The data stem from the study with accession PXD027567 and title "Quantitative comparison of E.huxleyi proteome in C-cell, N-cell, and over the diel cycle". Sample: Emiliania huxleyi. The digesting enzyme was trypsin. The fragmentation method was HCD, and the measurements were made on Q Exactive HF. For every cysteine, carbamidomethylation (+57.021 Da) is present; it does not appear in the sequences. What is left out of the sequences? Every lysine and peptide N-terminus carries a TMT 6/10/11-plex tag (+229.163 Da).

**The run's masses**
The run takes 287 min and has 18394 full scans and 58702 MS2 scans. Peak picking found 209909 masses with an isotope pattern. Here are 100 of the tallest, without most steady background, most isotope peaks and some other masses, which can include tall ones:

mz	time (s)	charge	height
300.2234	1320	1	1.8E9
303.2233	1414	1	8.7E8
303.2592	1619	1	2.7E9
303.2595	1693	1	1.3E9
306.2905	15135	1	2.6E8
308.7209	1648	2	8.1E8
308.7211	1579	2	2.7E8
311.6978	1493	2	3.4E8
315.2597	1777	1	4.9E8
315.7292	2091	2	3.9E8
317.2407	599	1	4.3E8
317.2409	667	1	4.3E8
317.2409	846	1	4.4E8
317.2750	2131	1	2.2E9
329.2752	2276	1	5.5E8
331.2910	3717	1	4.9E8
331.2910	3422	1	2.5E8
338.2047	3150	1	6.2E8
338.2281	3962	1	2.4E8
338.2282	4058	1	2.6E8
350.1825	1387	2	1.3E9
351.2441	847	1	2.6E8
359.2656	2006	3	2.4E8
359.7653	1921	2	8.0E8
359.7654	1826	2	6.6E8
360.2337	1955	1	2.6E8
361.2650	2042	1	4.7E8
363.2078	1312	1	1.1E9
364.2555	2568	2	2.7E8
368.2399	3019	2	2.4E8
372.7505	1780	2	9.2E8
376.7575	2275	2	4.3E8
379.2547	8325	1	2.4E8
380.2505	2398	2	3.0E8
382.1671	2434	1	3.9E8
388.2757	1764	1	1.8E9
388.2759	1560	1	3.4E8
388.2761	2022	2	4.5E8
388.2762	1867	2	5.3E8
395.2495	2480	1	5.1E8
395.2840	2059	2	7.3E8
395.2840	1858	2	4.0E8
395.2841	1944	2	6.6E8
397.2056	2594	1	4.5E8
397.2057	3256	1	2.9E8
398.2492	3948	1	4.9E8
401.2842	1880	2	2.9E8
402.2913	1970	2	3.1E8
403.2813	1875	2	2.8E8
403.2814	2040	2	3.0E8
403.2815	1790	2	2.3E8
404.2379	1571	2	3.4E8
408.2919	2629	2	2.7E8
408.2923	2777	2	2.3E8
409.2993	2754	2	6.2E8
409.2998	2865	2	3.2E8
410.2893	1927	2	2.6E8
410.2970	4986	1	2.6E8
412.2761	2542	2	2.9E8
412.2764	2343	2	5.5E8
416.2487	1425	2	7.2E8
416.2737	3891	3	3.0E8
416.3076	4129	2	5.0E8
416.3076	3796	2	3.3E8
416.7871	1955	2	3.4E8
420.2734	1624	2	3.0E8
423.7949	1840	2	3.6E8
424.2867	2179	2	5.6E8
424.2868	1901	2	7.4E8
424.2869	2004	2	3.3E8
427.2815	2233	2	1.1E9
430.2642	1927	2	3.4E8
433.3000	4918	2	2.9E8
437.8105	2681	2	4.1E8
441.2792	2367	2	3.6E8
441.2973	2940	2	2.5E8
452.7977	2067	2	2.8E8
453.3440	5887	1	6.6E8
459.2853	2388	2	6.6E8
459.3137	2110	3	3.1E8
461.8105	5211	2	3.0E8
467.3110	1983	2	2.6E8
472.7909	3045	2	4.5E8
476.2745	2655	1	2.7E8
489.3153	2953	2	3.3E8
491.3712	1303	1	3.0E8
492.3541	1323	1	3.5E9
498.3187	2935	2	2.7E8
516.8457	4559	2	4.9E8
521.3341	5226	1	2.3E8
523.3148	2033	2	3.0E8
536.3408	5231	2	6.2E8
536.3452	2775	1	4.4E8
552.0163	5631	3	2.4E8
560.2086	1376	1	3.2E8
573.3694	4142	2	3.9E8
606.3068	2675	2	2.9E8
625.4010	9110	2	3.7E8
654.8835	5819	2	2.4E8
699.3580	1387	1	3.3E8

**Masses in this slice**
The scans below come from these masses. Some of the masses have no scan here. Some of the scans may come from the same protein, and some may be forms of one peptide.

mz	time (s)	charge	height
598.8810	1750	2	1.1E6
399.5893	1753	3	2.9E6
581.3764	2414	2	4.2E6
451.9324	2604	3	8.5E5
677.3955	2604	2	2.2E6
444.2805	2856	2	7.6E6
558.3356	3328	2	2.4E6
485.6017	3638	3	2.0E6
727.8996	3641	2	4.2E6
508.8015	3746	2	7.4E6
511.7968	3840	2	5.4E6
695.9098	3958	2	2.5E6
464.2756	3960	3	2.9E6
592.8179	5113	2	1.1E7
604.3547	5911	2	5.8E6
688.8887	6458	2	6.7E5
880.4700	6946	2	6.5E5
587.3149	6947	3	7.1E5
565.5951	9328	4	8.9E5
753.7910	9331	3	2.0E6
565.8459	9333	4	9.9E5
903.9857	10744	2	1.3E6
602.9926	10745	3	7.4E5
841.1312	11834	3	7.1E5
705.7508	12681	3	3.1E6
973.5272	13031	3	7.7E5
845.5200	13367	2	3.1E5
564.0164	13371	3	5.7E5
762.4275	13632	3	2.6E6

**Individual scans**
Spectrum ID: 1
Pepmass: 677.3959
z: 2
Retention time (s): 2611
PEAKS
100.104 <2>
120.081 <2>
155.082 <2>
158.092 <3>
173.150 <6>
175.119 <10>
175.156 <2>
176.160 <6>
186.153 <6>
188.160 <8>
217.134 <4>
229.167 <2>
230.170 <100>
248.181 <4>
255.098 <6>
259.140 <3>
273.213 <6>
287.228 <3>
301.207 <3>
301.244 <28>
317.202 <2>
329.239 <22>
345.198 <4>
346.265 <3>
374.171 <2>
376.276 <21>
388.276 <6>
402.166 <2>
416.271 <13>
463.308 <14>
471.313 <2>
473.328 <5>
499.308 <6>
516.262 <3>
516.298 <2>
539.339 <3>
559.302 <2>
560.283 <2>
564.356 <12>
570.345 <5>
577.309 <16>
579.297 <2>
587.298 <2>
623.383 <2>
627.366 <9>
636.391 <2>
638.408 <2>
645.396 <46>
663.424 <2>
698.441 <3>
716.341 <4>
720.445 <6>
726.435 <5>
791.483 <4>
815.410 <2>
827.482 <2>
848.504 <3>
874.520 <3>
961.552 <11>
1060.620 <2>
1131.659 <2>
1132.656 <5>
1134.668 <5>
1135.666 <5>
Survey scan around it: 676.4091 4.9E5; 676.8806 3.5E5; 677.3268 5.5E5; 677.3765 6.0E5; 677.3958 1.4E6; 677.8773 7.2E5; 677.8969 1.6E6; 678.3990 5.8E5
What each peak is:
230.170	tag ion
301.244	a1
329.239	b1
376.276	y1
388.276	a2
416.271	b2
463.308	y2
499.308	b3-CH4SO
564.356	y3
570.345	b4-CH4SO
627.366	b5-CH4SO
645.396	parent-CH4SO++
663.424	y4
720.445	y5
726.435	b6-CH4SO
791.483	y6
827.482	b7-CH4SO
874.520	y7-CH4SO
961.552	y8-CH4SO
Match: VSM[+15.9949]AGVTSK, 0.99
Source protein: Aspartate aminotransferase (AAT1, R1BPH5)

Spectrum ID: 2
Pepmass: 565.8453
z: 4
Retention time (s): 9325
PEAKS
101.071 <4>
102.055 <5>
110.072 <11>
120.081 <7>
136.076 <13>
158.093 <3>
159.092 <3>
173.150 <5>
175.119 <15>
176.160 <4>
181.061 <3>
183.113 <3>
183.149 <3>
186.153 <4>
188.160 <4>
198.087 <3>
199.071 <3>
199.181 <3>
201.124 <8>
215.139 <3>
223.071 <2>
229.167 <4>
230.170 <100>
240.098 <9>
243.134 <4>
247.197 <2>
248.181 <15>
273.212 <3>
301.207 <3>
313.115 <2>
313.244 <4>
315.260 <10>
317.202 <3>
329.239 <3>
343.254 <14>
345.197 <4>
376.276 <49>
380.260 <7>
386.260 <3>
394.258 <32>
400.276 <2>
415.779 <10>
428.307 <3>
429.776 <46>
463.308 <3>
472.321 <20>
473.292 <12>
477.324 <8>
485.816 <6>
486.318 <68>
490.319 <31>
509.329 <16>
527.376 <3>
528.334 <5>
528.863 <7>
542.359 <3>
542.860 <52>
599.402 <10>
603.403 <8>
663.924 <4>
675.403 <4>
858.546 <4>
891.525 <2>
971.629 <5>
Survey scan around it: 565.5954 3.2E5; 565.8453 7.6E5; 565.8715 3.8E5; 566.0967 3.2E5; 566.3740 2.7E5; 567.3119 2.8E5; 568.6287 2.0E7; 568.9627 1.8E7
What each peak is:
101.071	imm(Q)
102.055	imm(E)
215.139	internal-LE-CO
230.170	tag ion
243.134	internal-LE
376.276	y1
394.258	b3++
429.776	b4++
473.292	y2-NH3
486.318	b5++
490.319	y2
542.860	b6++
599.402	b7++
603.403	y3
663.924	b8++
858.546	b4
971.629	b5
Match: KAEALLLEQSDLNK isolated at M+1, 0.99
Source protein: Aspartate aminotransferase (AAT1, R1BPH5)

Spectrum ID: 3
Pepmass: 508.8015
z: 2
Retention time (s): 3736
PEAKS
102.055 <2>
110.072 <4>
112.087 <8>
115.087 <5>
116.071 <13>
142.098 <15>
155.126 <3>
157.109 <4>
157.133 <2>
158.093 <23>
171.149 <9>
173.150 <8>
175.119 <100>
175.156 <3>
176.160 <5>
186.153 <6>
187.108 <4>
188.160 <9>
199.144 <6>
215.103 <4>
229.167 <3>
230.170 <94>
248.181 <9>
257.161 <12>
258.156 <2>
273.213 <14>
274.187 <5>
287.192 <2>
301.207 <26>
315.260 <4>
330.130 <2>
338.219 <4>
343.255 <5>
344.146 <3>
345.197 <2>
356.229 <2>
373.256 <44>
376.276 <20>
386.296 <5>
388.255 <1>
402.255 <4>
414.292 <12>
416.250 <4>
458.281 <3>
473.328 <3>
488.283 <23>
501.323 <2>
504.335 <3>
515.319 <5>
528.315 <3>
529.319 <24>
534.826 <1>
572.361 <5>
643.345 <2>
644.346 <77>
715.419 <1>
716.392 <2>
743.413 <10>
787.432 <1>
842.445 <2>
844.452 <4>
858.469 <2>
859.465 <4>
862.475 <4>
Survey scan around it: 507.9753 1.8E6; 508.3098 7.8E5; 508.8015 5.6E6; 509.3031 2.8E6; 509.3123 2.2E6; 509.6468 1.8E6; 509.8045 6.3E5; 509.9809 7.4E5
What each peak is:
112.087	imm(R-NH3)
157.109	y1-H2O
158.093	y1-NH3
171.149	internal-VV-CO
175.119	y1
187.108	internal-DV-CO
199.144	internal-VV
215.103	internal-DV
230.170	tag ion
257.161	y2-NH3
273.213	a1
274.187	y2
301.207	b1
330.130	internal-DDV
344.146	internal-IDD
356.229	y3-NH3
373.256	y3
386.296	a2
414.292	b2
488.283	y4
501.323	a3
529.319	b3
644.346	b4
715.419	a5
716.392	y6
743.413	b5
Match: AIDDVVR, 0.95
Source protein: Aspartate aminotransferase (AAT1, R1BPH5)

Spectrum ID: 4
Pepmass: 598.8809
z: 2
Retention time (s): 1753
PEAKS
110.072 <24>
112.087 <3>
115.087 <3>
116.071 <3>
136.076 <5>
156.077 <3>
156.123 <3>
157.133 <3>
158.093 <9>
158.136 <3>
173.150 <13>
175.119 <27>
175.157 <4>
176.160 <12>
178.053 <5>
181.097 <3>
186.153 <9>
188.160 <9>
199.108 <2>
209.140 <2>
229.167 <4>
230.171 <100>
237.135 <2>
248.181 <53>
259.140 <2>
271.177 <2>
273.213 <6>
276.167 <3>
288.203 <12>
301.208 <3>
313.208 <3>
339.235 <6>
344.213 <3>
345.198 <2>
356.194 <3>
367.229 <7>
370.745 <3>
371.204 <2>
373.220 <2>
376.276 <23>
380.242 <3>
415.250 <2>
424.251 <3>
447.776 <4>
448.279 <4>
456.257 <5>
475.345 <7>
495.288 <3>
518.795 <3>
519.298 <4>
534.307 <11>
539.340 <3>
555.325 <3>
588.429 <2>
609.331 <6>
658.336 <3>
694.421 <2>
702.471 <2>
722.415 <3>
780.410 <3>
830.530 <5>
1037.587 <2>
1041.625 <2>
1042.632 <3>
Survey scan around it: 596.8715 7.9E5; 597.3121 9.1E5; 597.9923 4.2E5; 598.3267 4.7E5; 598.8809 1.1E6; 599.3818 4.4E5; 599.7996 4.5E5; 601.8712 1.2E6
What each peak is:
110.072	imm(H)
230.171	tag ion
339.235	a1
367.229	b1
376.276	y1
424.251	b2
475.345	y2
495.288	b3
588.429	y3
609.331	b4
694.421	a5
702.471	y4
722.415	b5
830.530	y6
Match: HGANIVK, 0.99
Source protein: Aspartate aminotransferase (AAT1, R1BPH5)

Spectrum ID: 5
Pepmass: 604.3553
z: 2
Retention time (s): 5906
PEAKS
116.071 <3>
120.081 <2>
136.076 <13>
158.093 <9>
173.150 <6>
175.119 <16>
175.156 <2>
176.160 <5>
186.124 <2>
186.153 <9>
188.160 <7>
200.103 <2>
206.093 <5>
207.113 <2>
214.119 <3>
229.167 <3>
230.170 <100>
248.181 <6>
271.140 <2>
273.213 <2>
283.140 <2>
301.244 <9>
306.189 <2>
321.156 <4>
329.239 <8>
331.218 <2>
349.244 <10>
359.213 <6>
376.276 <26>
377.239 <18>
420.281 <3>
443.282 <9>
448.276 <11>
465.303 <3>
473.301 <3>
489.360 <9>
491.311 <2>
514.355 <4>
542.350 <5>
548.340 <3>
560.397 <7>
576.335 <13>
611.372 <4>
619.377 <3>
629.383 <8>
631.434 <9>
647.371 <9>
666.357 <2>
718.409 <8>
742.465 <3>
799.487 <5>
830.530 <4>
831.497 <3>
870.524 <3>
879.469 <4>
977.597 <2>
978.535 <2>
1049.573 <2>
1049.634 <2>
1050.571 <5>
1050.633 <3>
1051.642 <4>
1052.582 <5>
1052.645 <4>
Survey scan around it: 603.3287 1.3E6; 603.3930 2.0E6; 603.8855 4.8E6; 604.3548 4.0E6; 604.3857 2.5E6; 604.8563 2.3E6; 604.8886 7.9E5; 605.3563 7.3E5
What each peak is:
136.076	imm(Y)
158.093	y1-NH3
175.119	y1
230.170	tag ion
301.244	a1
321.156	y2-NH3
329.239	b1
443.282	b2
514.355	a3
542.350	b3
611.372	b4-H2O
629.383	b4
666.357	y6
742.465	b5
799.487	b6
870.524	b7
879.469	y8
Match: VNVSIGAYR, 0.99
Source protein: Aspartate aminotransferase (AAT1, R1BPH5)
Likely interfering peptide: FAQAALK (2+), giving y1 376.276, b2 448.276, y2 489.360, y3 560.397, b3 576.335, y4 631.434, b4 647.371, b5 718.409, y6 830.530, b6 831.497

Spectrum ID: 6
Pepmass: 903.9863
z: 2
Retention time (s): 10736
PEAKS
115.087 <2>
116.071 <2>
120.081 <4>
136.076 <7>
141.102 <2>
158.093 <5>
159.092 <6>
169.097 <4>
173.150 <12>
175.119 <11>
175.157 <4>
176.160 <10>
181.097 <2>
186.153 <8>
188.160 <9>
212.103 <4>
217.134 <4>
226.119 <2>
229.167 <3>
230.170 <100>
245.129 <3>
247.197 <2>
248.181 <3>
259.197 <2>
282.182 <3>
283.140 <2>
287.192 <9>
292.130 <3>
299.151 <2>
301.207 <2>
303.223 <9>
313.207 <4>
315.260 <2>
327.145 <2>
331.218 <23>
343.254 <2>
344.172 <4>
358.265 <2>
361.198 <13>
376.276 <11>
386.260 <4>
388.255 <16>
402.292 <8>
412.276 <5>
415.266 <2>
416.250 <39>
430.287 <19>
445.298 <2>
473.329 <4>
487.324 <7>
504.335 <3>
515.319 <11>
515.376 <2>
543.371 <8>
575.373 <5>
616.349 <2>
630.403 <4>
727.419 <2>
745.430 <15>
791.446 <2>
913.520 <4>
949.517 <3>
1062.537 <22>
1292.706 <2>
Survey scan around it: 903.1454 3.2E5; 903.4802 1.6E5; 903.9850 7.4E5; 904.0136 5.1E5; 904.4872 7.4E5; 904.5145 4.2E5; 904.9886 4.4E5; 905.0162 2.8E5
What each peak is:
136.076	imm(Y)
158.093	y1-NH3
159.092	imm(W)
175.119	y1
230.170	tag ion
282.182	internal-PAL
303.223	a1
331.218	b1
344.172	y2-NH3
361.198	y2
402.292	a2
412.276	b2-H2O
430.287	b2
515.376	a3
543.371	b3
630.403	b4
727.419	b5-H2O
745.430	b5
913.520	b7
1062.537	y8
Match: TVLSDPALYQEWR, 0.99
Source protein: Aspartate aminotransferase (AAT1, R1BPH5)
Likely interfering peptide: WVPFVSASEAQK (2+), giving y1 376.276, y2 504.335, b2 515.319, y3 575.373, y5 791.446, y7 949.517, y10 1292.706

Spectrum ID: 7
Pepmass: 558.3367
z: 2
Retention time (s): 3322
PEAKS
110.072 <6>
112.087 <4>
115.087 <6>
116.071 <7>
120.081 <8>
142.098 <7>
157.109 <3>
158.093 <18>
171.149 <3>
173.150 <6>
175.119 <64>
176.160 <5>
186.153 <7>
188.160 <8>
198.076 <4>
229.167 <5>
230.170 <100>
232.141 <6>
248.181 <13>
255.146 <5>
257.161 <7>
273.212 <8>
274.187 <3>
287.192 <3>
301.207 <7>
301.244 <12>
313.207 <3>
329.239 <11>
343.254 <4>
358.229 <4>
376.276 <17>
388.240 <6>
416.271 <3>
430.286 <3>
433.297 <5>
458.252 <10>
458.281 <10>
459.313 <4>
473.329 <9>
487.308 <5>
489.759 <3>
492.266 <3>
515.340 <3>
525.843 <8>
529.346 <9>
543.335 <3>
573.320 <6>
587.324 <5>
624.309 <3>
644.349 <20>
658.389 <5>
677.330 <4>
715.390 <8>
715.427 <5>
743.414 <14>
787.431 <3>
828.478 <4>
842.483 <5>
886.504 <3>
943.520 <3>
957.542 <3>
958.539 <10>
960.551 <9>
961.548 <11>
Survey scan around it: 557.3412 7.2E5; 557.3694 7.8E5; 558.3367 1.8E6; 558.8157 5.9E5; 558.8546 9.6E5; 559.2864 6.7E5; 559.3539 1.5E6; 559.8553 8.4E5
What each peak is:
112.087	imm(R-NH3)
157.109	y1-H2O
158.093	y1-NH3
175.119	y1
230.170	tag ion
257.161	y2-NH3
274.187	y2
301.244	a1
329.239	b1
430.286	a2
458.281	b2
529.346	y5
587.324	b3
644.349	b4
658.389	y6
743.414	b5
787.431	y7
842.483	b6
Match: VEEGVVVR, 0.99
Source protein: Amine oxidase domain-containing protein (EHUX00137_LOCUS12408, A0A7S3S1T4)

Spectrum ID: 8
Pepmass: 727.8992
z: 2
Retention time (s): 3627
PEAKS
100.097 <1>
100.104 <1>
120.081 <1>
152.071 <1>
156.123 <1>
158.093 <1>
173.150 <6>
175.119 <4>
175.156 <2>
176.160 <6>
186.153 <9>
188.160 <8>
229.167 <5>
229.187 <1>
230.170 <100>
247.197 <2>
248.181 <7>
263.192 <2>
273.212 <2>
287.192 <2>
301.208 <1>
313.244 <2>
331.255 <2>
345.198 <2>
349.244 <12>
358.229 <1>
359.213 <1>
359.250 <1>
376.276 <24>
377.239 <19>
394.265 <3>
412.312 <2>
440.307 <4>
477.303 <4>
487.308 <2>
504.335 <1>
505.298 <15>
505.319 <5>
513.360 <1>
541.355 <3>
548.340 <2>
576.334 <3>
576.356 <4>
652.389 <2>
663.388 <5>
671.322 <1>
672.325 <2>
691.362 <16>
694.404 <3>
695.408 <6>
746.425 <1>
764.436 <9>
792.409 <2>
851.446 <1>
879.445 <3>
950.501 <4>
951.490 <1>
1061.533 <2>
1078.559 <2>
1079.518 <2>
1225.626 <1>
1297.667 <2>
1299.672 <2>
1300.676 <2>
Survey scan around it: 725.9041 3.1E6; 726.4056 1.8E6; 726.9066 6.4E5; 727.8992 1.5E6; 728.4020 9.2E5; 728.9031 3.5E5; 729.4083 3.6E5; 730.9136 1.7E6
What each peak is:
120.081	imm(F)
230.170	tag ion
349.244	a1
359.250	y1-NH3
376.276	y1
377.239	b1
477.303	a2
487.308	y2-H2O
505.298	b2
505.319	y2
548.340	a3
576.334	b3
576.356	y3
663.388	y4
691.362	b4
746.425	y5-H2O
764.436	y5
792.409	b5
851.446	a6
879.445	b6
950.501	y7
1061.533	y8-NH3
1078.559	y8
1079.518	b8
Match: FQADTSAEK, 0.99
Source protein: Aspartate aminotransferase (AAT1, R1BPH5)

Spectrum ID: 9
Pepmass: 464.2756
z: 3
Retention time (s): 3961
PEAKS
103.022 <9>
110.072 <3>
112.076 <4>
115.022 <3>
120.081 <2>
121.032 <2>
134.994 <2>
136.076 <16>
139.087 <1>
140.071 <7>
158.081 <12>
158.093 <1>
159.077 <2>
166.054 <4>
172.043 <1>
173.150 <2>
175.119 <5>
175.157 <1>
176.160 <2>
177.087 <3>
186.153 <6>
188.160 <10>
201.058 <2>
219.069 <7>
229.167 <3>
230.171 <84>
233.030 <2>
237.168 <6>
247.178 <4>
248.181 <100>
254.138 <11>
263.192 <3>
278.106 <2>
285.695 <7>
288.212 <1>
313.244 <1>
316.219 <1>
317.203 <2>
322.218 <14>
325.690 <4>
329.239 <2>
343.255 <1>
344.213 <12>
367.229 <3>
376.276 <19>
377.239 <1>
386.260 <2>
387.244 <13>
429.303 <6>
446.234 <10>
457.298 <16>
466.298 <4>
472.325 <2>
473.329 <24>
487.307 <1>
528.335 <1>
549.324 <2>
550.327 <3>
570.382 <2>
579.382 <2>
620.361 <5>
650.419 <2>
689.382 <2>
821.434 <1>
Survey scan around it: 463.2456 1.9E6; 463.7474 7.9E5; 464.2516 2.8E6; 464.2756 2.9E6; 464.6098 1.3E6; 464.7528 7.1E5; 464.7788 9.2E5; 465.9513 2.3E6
What each peak is:
136.076	imm(Y)
230.171	tag ion
237.168	y2++
285.695	y3++
316.219	a1
344.213	b1
376.276	y1
429.303	a2
457.298	b2
473.329	y2
570.382	y3
620.361	b3
689.382	b4-H2O
821.434	b5
Match: NLYSNPPK, 0.99
Source protein: Aspartate aminotransferase (AAT1, R1BPH5)

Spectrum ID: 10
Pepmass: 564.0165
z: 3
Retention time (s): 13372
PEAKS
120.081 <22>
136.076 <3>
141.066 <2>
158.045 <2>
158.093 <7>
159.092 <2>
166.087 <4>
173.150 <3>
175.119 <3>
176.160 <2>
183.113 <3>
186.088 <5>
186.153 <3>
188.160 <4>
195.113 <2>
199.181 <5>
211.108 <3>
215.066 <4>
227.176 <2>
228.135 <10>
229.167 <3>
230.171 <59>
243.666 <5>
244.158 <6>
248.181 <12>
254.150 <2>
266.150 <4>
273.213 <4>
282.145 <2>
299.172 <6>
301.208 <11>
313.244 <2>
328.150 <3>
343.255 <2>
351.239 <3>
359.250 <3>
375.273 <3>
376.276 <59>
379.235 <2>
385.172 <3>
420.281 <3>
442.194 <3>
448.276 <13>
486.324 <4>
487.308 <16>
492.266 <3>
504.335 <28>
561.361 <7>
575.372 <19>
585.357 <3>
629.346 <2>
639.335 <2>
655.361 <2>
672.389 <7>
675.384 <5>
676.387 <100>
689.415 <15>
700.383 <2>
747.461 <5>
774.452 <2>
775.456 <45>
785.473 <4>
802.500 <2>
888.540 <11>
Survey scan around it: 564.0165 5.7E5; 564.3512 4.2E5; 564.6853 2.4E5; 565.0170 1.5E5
What each peak is:
120.081	imm(F)
158.093	internal-NA-CO
186.088	internal-NA
199.181	internal-IL-CO
227.176	internal-IL
228.135	internal-LN
230.171	tag ion
244.158	y2-NH3++
273.213	a1
299.172	internal-LNA
301.208	b1
359.250	y1-NH3
376.276	y1
420.281	a2
448.276	b2
486.324	y2-H2O
487.308	y2-NH3
504.335	y2
561.361	b3
575.372	y3
672.389	y4-NH3
676.387	b4
689.415	y4
747.461	a5
775.456	b5
785.473	y5-NH3
802.500	y5
888.540	b6
Match: AFLDVILNAQK, 0.99
Source protein: Amine oxidase domain-containing protein (EHUX00137_LOCUS12408, A0A7S3S1T4)

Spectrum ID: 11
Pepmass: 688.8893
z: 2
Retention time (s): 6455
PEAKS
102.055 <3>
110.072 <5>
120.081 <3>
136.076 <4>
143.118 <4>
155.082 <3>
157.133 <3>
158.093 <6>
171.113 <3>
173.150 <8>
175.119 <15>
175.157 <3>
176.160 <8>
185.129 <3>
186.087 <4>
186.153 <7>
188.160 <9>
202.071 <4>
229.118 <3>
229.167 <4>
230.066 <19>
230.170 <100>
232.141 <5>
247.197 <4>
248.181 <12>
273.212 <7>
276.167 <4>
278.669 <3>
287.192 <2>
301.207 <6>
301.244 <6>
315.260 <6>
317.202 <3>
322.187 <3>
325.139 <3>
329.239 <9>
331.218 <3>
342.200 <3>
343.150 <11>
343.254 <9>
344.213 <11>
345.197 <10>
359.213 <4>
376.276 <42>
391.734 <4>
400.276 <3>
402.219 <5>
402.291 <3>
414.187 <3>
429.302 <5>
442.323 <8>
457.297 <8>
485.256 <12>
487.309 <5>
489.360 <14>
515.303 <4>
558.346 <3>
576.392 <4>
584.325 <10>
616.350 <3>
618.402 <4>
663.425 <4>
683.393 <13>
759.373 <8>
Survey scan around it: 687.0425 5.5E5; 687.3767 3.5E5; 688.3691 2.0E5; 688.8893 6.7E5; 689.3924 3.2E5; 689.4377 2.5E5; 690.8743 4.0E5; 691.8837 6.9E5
What each peak is:
102.055	imm(E)
230.170	tag ion
317.202	a1
345.197	b1
376.276	y1
402.219	b2
487.309	a3
489.360	y2
515.303	b3
618.402	y3
759.373	b5
Match: DGLEDELK, 0.50; or VADEDELK, 0.15; or another sequence or form, 0.35
More than one sequence is compatible with the scan.
Source protein: Glyoxalase (EMIHUDRAFT_117348, R1DFI7), if the peptide is right

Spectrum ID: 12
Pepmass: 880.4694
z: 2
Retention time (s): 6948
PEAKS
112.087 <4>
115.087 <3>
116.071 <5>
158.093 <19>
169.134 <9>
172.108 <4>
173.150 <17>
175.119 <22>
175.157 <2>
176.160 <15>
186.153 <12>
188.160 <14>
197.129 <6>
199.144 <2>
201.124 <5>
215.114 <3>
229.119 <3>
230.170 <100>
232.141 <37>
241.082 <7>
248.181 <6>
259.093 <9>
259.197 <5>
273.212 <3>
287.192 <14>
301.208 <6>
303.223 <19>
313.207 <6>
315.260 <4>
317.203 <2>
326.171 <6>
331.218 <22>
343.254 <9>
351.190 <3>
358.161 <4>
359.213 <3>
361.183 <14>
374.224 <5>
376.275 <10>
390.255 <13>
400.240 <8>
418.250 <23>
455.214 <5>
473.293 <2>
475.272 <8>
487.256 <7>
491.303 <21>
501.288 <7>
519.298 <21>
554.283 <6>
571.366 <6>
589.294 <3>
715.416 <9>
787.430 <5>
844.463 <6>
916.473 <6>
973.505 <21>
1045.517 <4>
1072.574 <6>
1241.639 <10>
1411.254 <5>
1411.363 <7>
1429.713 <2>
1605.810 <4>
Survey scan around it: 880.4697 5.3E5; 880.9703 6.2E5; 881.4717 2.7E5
What each peak is:
112.087	imm(R-NH3)
158.093	y1-NH3
169.134	internal-PV-CO
175.119	y1
197.129	internal-PV
199.144	internal-VV
201.124	internal-VE-CO
215.114	y2-NH3
229.119	internal-VE
230.170	tag ion
232.141	y2
241.082	internal-EE-H2O
259.093	internal-EE
303.223	a1
326.171	internal-PVE
331.218	b1
358.161	internal-VEE
361.183	y3
390.255	a2
400.240	b2-H2O
418.250	b2
455.214	internal-PVEE
491.303	a3
501.288	b3-H2O
519.298	b3
554.283	internal-PVEEV
589.294	y5
715.416	b5
787.430	y7
844.463	b6
916.473	y8
973.505	b7
1045.517	y9
1072.574	b8
1241.639	y11
1429.713	y13
Match: TSTPVEEVVVEEGR, 0.99
Source protein: Amine oxidase domain-containing protein (EHUX00137_LOCUS12408, A0A7S3S1T4)

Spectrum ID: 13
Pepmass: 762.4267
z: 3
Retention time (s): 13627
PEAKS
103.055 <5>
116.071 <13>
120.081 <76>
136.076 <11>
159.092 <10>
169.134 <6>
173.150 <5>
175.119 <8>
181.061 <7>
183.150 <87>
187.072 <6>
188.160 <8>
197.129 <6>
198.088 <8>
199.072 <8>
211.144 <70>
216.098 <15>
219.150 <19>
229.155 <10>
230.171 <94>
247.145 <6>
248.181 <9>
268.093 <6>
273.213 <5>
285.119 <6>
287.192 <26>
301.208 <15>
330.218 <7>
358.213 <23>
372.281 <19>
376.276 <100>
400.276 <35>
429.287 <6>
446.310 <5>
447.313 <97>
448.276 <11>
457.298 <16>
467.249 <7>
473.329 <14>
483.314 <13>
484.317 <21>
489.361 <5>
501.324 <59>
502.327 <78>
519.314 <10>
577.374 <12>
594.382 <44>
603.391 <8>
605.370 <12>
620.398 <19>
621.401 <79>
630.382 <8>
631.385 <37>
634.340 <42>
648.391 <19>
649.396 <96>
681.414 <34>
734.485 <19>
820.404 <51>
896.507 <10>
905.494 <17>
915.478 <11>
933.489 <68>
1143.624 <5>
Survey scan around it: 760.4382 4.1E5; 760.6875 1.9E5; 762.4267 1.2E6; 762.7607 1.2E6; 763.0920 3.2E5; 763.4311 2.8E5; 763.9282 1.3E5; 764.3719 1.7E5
What each peak is:
120.081	imm(F)
230.171	tag ion
273.213	a1
301.208	b1
358.213	internal-PLF
376.276	y1
447.313	y2
448.276	b2
519.314	b3
594.382	y3
634.340	b4
681.414	y4
820.404	b6
896.507	y6
905.494	a7
915.478	b7-H2O
933.489	b7
1143.624	b9
Match: AFADEGLPLFVSQSFAK, 0.99
Source protein: Aspartate aminotransferase (AAT1, R1BPH5)

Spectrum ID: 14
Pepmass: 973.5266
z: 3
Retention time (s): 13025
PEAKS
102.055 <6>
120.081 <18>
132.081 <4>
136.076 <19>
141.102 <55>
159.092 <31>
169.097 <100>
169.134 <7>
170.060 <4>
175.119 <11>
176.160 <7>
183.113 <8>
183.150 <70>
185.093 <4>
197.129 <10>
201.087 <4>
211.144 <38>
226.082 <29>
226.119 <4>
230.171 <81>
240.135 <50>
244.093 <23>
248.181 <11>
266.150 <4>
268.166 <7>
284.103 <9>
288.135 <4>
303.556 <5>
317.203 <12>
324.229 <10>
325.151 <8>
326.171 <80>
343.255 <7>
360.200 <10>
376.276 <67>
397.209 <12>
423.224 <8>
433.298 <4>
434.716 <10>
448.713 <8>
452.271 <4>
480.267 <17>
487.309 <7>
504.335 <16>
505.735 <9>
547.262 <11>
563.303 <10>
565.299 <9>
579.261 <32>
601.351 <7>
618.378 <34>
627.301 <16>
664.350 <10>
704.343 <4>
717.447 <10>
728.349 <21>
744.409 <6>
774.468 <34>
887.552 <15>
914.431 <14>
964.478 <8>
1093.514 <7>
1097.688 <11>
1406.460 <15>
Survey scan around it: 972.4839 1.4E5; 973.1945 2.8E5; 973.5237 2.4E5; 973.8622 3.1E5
What each peak is:
102.055	imm(E)
136.076	imm(Y)
159.092	imm(W)
230.171	tag ion
240.135	internal-PAA
268.166	internal-VPA
317.203	b1
324.229	internal-PIL
326.171	internal-EVP
376.276	y1
397.209	internal-EVPA
423.224	internal-PLDP
452.271	a2
480.267	b2
487.309	y2-NH3
504.335	y2
563.303	b3-CH4SO
565.299	internal-PAAPLD
601.351	y3-NH3
618.378	y3
627.301	b3
664.350	b4-CH4SO
717.447	y4
728.349	b4
774.468	y5
887.552	y6
914.431	b5
964.478	b6-CH4SO
1093.514	b7-CH4SO
1097.688	y8
Match: SYM[+15.9949]TWNEVPAAPLDPILGVNQK isolated at M+1, 0.99
Source protein: Aspartate aminotransferase (AAT1, R1BPH5)

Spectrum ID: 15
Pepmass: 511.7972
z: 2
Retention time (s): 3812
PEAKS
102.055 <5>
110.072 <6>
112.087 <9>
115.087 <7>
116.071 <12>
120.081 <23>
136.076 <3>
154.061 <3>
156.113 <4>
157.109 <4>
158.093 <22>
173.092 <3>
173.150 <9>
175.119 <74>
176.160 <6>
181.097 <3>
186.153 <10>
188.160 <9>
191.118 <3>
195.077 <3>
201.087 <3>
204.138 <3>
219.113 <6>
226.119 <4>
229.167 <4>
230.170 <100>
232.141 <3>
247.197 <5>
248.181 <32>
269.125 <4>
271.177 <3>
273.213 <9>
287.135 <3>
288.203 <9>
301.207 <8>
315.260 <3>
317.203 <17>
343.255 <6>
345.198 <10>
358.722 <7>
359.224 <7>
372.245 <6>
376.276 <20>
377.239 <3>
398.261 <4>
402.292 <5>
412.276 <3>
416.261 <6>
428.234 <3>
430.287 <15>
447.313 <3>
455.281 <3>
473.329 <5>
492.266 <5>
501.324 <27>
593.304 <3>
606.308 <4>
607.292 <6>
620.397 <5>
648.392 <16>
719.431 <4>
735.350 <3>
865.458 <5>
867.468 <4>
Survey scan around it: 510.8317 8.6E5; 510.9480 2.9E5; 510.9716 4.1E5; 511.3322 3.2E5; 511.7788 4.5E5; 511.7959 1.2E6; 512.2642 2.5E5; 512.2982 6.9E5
What each peak is:
102.055	imm(E)
112.087	imm(R-NH3)
120.081	imm(F)
157.109	y1-H2O
158.093	y1-NH3
175.119	y1
230.170	tag ion
287.135	y2-NH3
317.203	b1
402.292	a2
412.276	b2-H2O
430.287	b2
473.329	a3
501.324	b3
593.304	y5
620.397	a4
648.392	b4
719.431	b5
Match: SIAFAER, 0.50; or SLAFAER, 0.50
The sequence fits with Ile and with Leu.
Source protein: Threonine/serine exporter-like N-terminal domain-containing protein (EMIHUDRAFT_103924, R1DEZ9)

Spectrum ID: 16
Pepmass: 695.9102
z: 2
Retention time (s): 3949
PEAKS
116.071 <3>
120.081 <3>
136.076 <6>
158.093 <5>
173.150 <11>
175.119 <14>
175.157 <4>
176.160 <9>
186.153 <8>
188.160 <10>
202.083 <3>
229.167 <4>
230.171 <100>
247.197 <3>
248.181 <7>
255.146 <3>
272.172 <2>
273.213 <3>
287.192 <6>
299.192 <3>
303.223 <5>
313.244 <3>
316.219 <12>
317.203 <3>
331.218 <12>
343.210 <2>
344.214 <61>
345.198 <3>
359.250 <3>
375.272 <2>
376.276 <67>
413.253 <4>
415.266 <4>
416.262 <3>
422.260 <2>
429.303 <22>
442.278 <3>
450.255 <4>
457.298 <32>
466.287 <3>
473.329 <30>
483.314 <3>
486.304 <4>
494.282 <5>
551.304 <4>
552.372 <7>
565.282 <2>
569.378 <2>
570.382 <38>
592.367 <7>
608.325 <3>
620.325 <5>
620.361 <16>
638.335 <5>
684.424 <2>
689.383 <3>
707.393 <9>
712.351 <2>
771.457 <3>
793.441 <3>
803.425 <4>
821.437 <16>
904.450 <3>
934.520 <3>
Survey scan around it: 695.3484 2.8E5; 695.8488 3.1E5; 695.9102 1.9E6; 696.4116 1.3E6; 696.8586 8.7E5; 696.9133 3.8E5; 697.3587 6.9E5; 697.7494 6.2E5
Same neutral mass as scan 9, at another charge and at about the same time. Recurring here: scan 9's b1, b2, b3, b5, y1, y2 and y3.
What each peak is:
136.076	imm(Y)
202.083	internal-SN
230.171	tag ion
316.219	a1
344.214	b1
359.250	y1-NH3
376.276	y1
429.303	a2
457.298	b2
473.329	y2
552.372	y3-H2O
570.382	y3
592.367	a3
620.361	b3
684.424	y4
689.383	b4-H2O
707.393	b4
771.457	y5
793.441	a5
803.425	b5-H2O
821.437	b5
934.520	y6
Match: NLYSNPPK, 0.99
Source protein: Aspartate aminotransferase (AAT1, R1BPH5)

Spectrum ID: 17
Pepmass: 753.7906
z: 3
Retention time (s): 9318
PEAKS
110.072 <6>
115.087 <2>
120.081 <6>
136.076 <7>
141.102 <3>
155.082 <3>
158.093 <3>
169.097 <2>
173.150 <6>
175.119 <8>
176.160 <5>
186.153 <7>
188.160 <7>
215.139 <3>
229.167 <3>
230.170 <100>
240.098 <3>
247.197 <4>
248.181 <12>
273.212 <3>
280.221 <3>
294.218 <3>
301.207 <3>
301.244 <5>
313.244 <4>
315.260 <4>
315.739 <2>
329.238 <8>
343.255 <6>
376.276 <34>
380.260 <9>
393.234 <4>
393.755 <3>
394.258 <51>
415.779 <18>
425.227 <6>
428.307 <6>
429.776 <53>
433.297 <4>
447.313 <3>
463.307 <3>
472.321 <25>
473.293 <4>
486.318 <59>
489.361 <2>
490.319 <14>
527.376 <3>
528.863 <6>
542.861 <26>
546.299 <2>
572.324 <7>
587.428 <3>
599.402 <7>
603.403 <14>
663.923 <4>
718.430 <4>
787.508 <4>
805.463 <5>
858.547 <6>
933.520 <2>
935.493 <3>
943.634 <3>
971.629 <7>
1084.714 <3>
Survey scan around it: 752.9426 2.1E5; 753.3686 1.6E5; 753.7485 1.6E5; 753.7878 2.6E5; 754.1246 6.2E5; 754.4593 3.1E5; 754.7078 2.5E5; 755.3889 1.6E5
What each peak is:
230.170	tag ion
294.218	b1++
376.276	y1
394.258	b3++
429.776	b4++
473.293	y2-NH3
486.318	b5++
490.319	y2
542.861	b6++
587.428	b1
599.402	b7++
603.403	y3
663.923	b8++
718.430	y4
787.508	b3
805.463	y5
858.547	b4
933.520	y6
943.634	a5
971.629	b5
1084.714	b6
Match: KAEALLLEQSDLNK, 0.99
Source protein: Aspartate aminotransferase (AAT1, R1BPH5)

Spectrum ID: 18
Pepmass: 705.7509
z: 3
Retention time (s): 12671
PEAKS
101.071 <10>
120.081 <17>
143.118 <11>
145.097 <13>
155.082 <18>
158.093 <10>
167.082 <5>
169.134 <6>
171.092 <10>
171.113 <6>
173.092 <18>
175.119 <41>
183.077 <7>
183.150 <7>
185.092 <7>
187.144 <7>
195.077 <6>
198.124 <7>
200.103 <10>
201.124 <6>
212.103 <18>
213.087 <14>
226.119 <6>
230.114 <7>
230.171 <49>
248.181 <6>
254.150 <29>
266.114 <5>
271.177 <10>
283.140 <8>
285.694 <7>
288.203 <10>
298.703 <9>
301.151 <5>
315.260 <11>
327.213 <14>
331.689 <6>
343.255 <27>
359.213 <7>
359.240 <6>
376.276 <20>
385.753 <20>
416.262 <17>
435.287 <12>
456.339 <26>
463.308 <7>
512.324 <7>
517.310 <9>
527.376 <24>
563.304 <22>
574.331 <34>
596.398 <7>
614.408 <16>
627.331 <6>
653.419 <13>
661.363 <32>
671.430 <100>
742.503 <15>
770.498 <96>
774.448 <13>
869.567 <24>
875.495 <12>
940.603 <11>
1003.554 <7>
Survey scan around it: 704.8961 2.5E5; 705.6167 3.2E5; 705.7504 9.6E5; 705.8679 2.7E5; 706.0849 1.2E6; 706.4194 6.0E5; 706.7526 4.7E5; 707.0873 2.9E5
What each peak is:
101.071	imm(Q)
143.118	internal-VA-CO
145.097	internal-AT-CO
155.082	internal-AT-H2O
158.093	y1-NH3
171.113	internal-VA
173.092	internal-AT
175.119	y1
200.103	internal-AQ
201.124	internal-LS
212.103	internal-QT-H2O
230.114	internal-QT
230.171	tag ion
271.177	y2-NH3
283.140	internal-TAQ-H2O
288.203	y2
301.151	internal-TAQ
315.260	a1
343.255	b1
359.240	y3
416.262	y4
456.339	b2
517.310	y5
527.376	b3
574.331	y6
596.398	b4-H2O
614.408	b4
653.419	b5-H2O
661.363	y7
671.430	b5
742.503	a6
770.498	b6
774.448	y8
869.567	b7
875.495	y9
940.603	b8
1003.554	y10
Match: LLASGVVATAQTLSGTGALR, 0.99
Source protein: Aspartate aminotransferase (AAT1, R1BPH5)

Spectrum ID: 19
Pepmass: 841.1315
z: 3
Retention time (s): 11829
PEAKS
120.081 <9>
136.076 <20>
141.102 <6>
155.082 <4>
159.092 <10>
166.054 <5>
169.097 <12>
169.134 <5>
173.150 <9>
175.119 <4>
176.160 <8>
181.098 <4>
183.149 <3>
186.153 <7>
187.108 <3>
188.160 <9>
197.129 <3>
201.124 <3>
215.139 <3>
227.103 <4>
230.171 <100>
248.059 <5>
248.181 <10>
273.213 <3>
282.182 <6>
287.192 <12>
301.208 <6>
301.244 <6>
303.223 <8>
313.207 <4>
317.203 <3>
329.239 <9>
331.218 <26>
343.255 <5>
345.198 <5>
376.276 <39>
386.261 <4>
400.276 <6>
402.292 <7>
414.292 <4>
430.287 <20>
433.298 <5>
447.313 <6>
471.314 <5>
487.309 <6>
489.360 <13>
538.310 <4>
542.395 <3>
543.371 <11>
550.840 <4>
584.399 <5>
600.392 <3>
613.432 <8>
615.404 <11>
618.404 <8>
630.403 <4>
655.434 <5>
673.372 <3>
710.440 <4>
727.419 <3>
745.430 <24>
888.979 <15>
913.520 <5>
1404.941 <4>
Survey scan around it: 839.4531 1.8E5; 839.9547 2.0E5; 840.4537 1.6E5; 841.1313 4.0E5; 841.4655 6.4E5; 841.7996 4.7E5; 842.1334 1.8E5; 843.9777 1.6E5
Against scan 6, the neutral mass is about 714.41 Da heavier. The peaks in common include scan 6's b1, b2, b3, b4, b5 and b7.
What each peak is:
136.076	imm(Y)
159.092	imm(W)
230.171	tag ion
282.182	internal-PAL
303.223	a1
331.218	b1
376.276	y1
402.292	a2
430.287	b2
489.360	y2
538.310	y6++
543.371	b3
600.392	y3-H2O
618.404	y3
630.403	b4
727.419	b5-H2O
745.430	b5
888.979	y12++
913.520	b7
Match: TVLSDPALYQEWRDELK, 0.99
Source protein: Aspartate aminotransferase (AAT1, R1BPH5)

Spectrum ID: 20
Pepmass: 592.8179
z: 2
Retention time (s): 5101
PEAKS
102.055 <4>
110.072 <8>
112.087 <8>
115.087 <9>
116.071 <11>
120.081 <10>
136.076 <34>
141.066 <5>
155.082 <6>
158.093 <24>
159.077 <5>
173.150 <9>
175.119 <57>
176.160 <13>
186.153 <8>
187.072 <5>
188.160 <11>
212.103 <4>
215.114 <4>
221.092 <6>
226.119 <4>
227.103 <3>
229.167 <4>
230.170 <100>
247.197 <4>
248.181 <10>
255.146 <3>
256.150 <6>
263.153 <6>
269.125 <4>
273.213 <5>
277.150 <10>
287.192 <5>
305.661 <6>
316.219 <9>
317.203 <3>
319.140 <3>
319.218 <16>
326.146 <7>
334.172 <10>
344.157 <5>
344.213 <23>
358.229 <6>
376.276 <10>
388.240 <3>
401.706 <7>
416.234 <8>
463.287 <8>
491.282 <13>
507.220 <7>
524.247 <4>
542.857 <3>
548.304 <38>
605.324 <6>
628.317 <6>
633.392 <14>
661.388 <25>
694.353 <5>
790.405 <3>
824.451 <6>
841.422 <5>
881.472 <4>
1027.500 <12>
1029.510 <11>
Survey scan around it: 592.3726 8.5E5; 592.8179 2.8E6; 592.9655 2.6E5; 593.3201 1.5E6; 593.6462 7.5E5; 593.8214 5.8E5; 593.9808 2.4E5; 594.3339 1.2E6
What each peak is:
102.055	imm(E)
112.087	imm(R-NH3)
120.081	imm(F)
136.076	imm(Y)
158.093	y1-NH3
159.077	internal-GE-CO
175.119	y1
187.072	internal-GE
221.092	internal-YG
230.170	tag ion
316.219	a1
344.157	y3-NH3
344.213	b1
463.287	a2
491.282	b2
507.220	y4-NH3
524.247	y4
548.304	b3
633.392	a4
661.388	b4
694.353	y6
824.451	b5
841.422	y7
881.472	b6
Match: NFGLYGER, 0.99
Source protein: Aspartate aminotransferase (AAT1, R1BPH5)

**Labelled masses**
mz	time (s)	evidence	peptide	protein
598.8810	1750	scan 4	HGANIVK	AAT1
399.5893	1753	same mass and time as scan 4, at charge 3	HGANIVK	AAT1
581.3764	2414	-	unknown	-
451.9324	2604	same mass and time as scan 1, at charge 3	VSM[+15.9949]AGVTSK	AAT1
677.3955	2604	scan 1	VSM[+15.9949]AGVTSK	AAT1
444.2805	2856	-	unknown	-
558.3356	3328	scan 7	VEEGVVVR	Amine oxidase domain-containing protein (A0A7S3S1T4)
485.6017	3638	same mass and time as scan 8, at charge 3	FQADTSAEK	AAT1
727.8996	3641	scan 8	FQADTSAEK	AAT1
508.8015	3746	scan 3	AIDDVVR	AAT1
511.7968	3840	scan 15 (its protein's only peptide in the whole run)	SIAFAER (I or L uncertain)	Threonine/serine exporter-like N-terminal domain-containing protein (R1DEZ9) (rests on one peptide)
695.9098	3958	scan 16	NLYSNPPK	AAT1
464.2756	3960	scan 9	NLYSNPPK	AAT1
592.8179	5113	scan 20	NFGLYGER	AAT1
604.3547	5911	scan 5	VNVSIGAYR	AAT1
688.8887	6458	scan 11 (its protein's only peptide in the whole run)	DGLEDELK (uncertain)	Glyoxalase (R1DFI7), if the peptide is right (rests on one peptide)
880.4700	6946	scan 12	TSTPVEEVVVEEGR	Amine oxidase domain-containing protein (A0A7S3S1T4)
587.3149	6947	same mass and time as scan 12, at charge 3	TSTPVEEVVVEEGR	Amine oxidase domain-containing protein (A0A7S3S1T4)
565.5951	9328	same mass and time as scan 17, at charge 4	KAEALLLEQSDLNK	AAT1
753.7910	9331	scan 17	KAEALLLEQSDLNK	AAT1
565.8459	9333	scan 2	KAEALLLEQSDLNK isolated at M+1	AAT1
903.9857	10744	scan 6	TVLSDPALYQEWR	AAT1
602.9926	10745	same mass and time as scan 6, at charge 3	TVLSDPALYQEWR	AAT1
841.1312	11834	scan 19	TVLSDPALYQEWRDELK	AAT1
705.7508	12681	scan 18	LLASGVVATAQTLSGTGALR	AAT1
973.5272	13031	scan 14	SYM[+15.9949]TWNEVPAAPLDPILGVNQK isolated at M+1	AAT1
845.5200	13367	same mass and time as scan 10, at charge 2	AFLDVILNAQK	Amine oxidase domain-containing protein (A0A7S3S1T4)
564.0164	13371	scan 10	AFLDVILNAQK	Amine oxidase domain-containing protein (A0A7S3S1T4)
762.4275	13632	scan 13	AFADEGLPLFVSQSFAK	AAT1

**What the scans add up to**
- Scans 1, 2, 3, 4, 5, 6, 8, 9, 13, 14, 16, 17, 18, 19 and 20: 13 peptides of Aspartate aminotransferase (AAT1, R1BPH5). These scans cover residues 5-44, 58-71, 97-116, 239-263, 290-321, 384-392 and 400-406 of its 408 residues.
- Scans 7, 10 and 12: 3 peptides of Amine oxidase domain-containing protein (EHUX00137_LOCUS12408, A0A7S3S1T4). These scans cover residues 229-239, 322-335 and 513-520 of its 615 residues.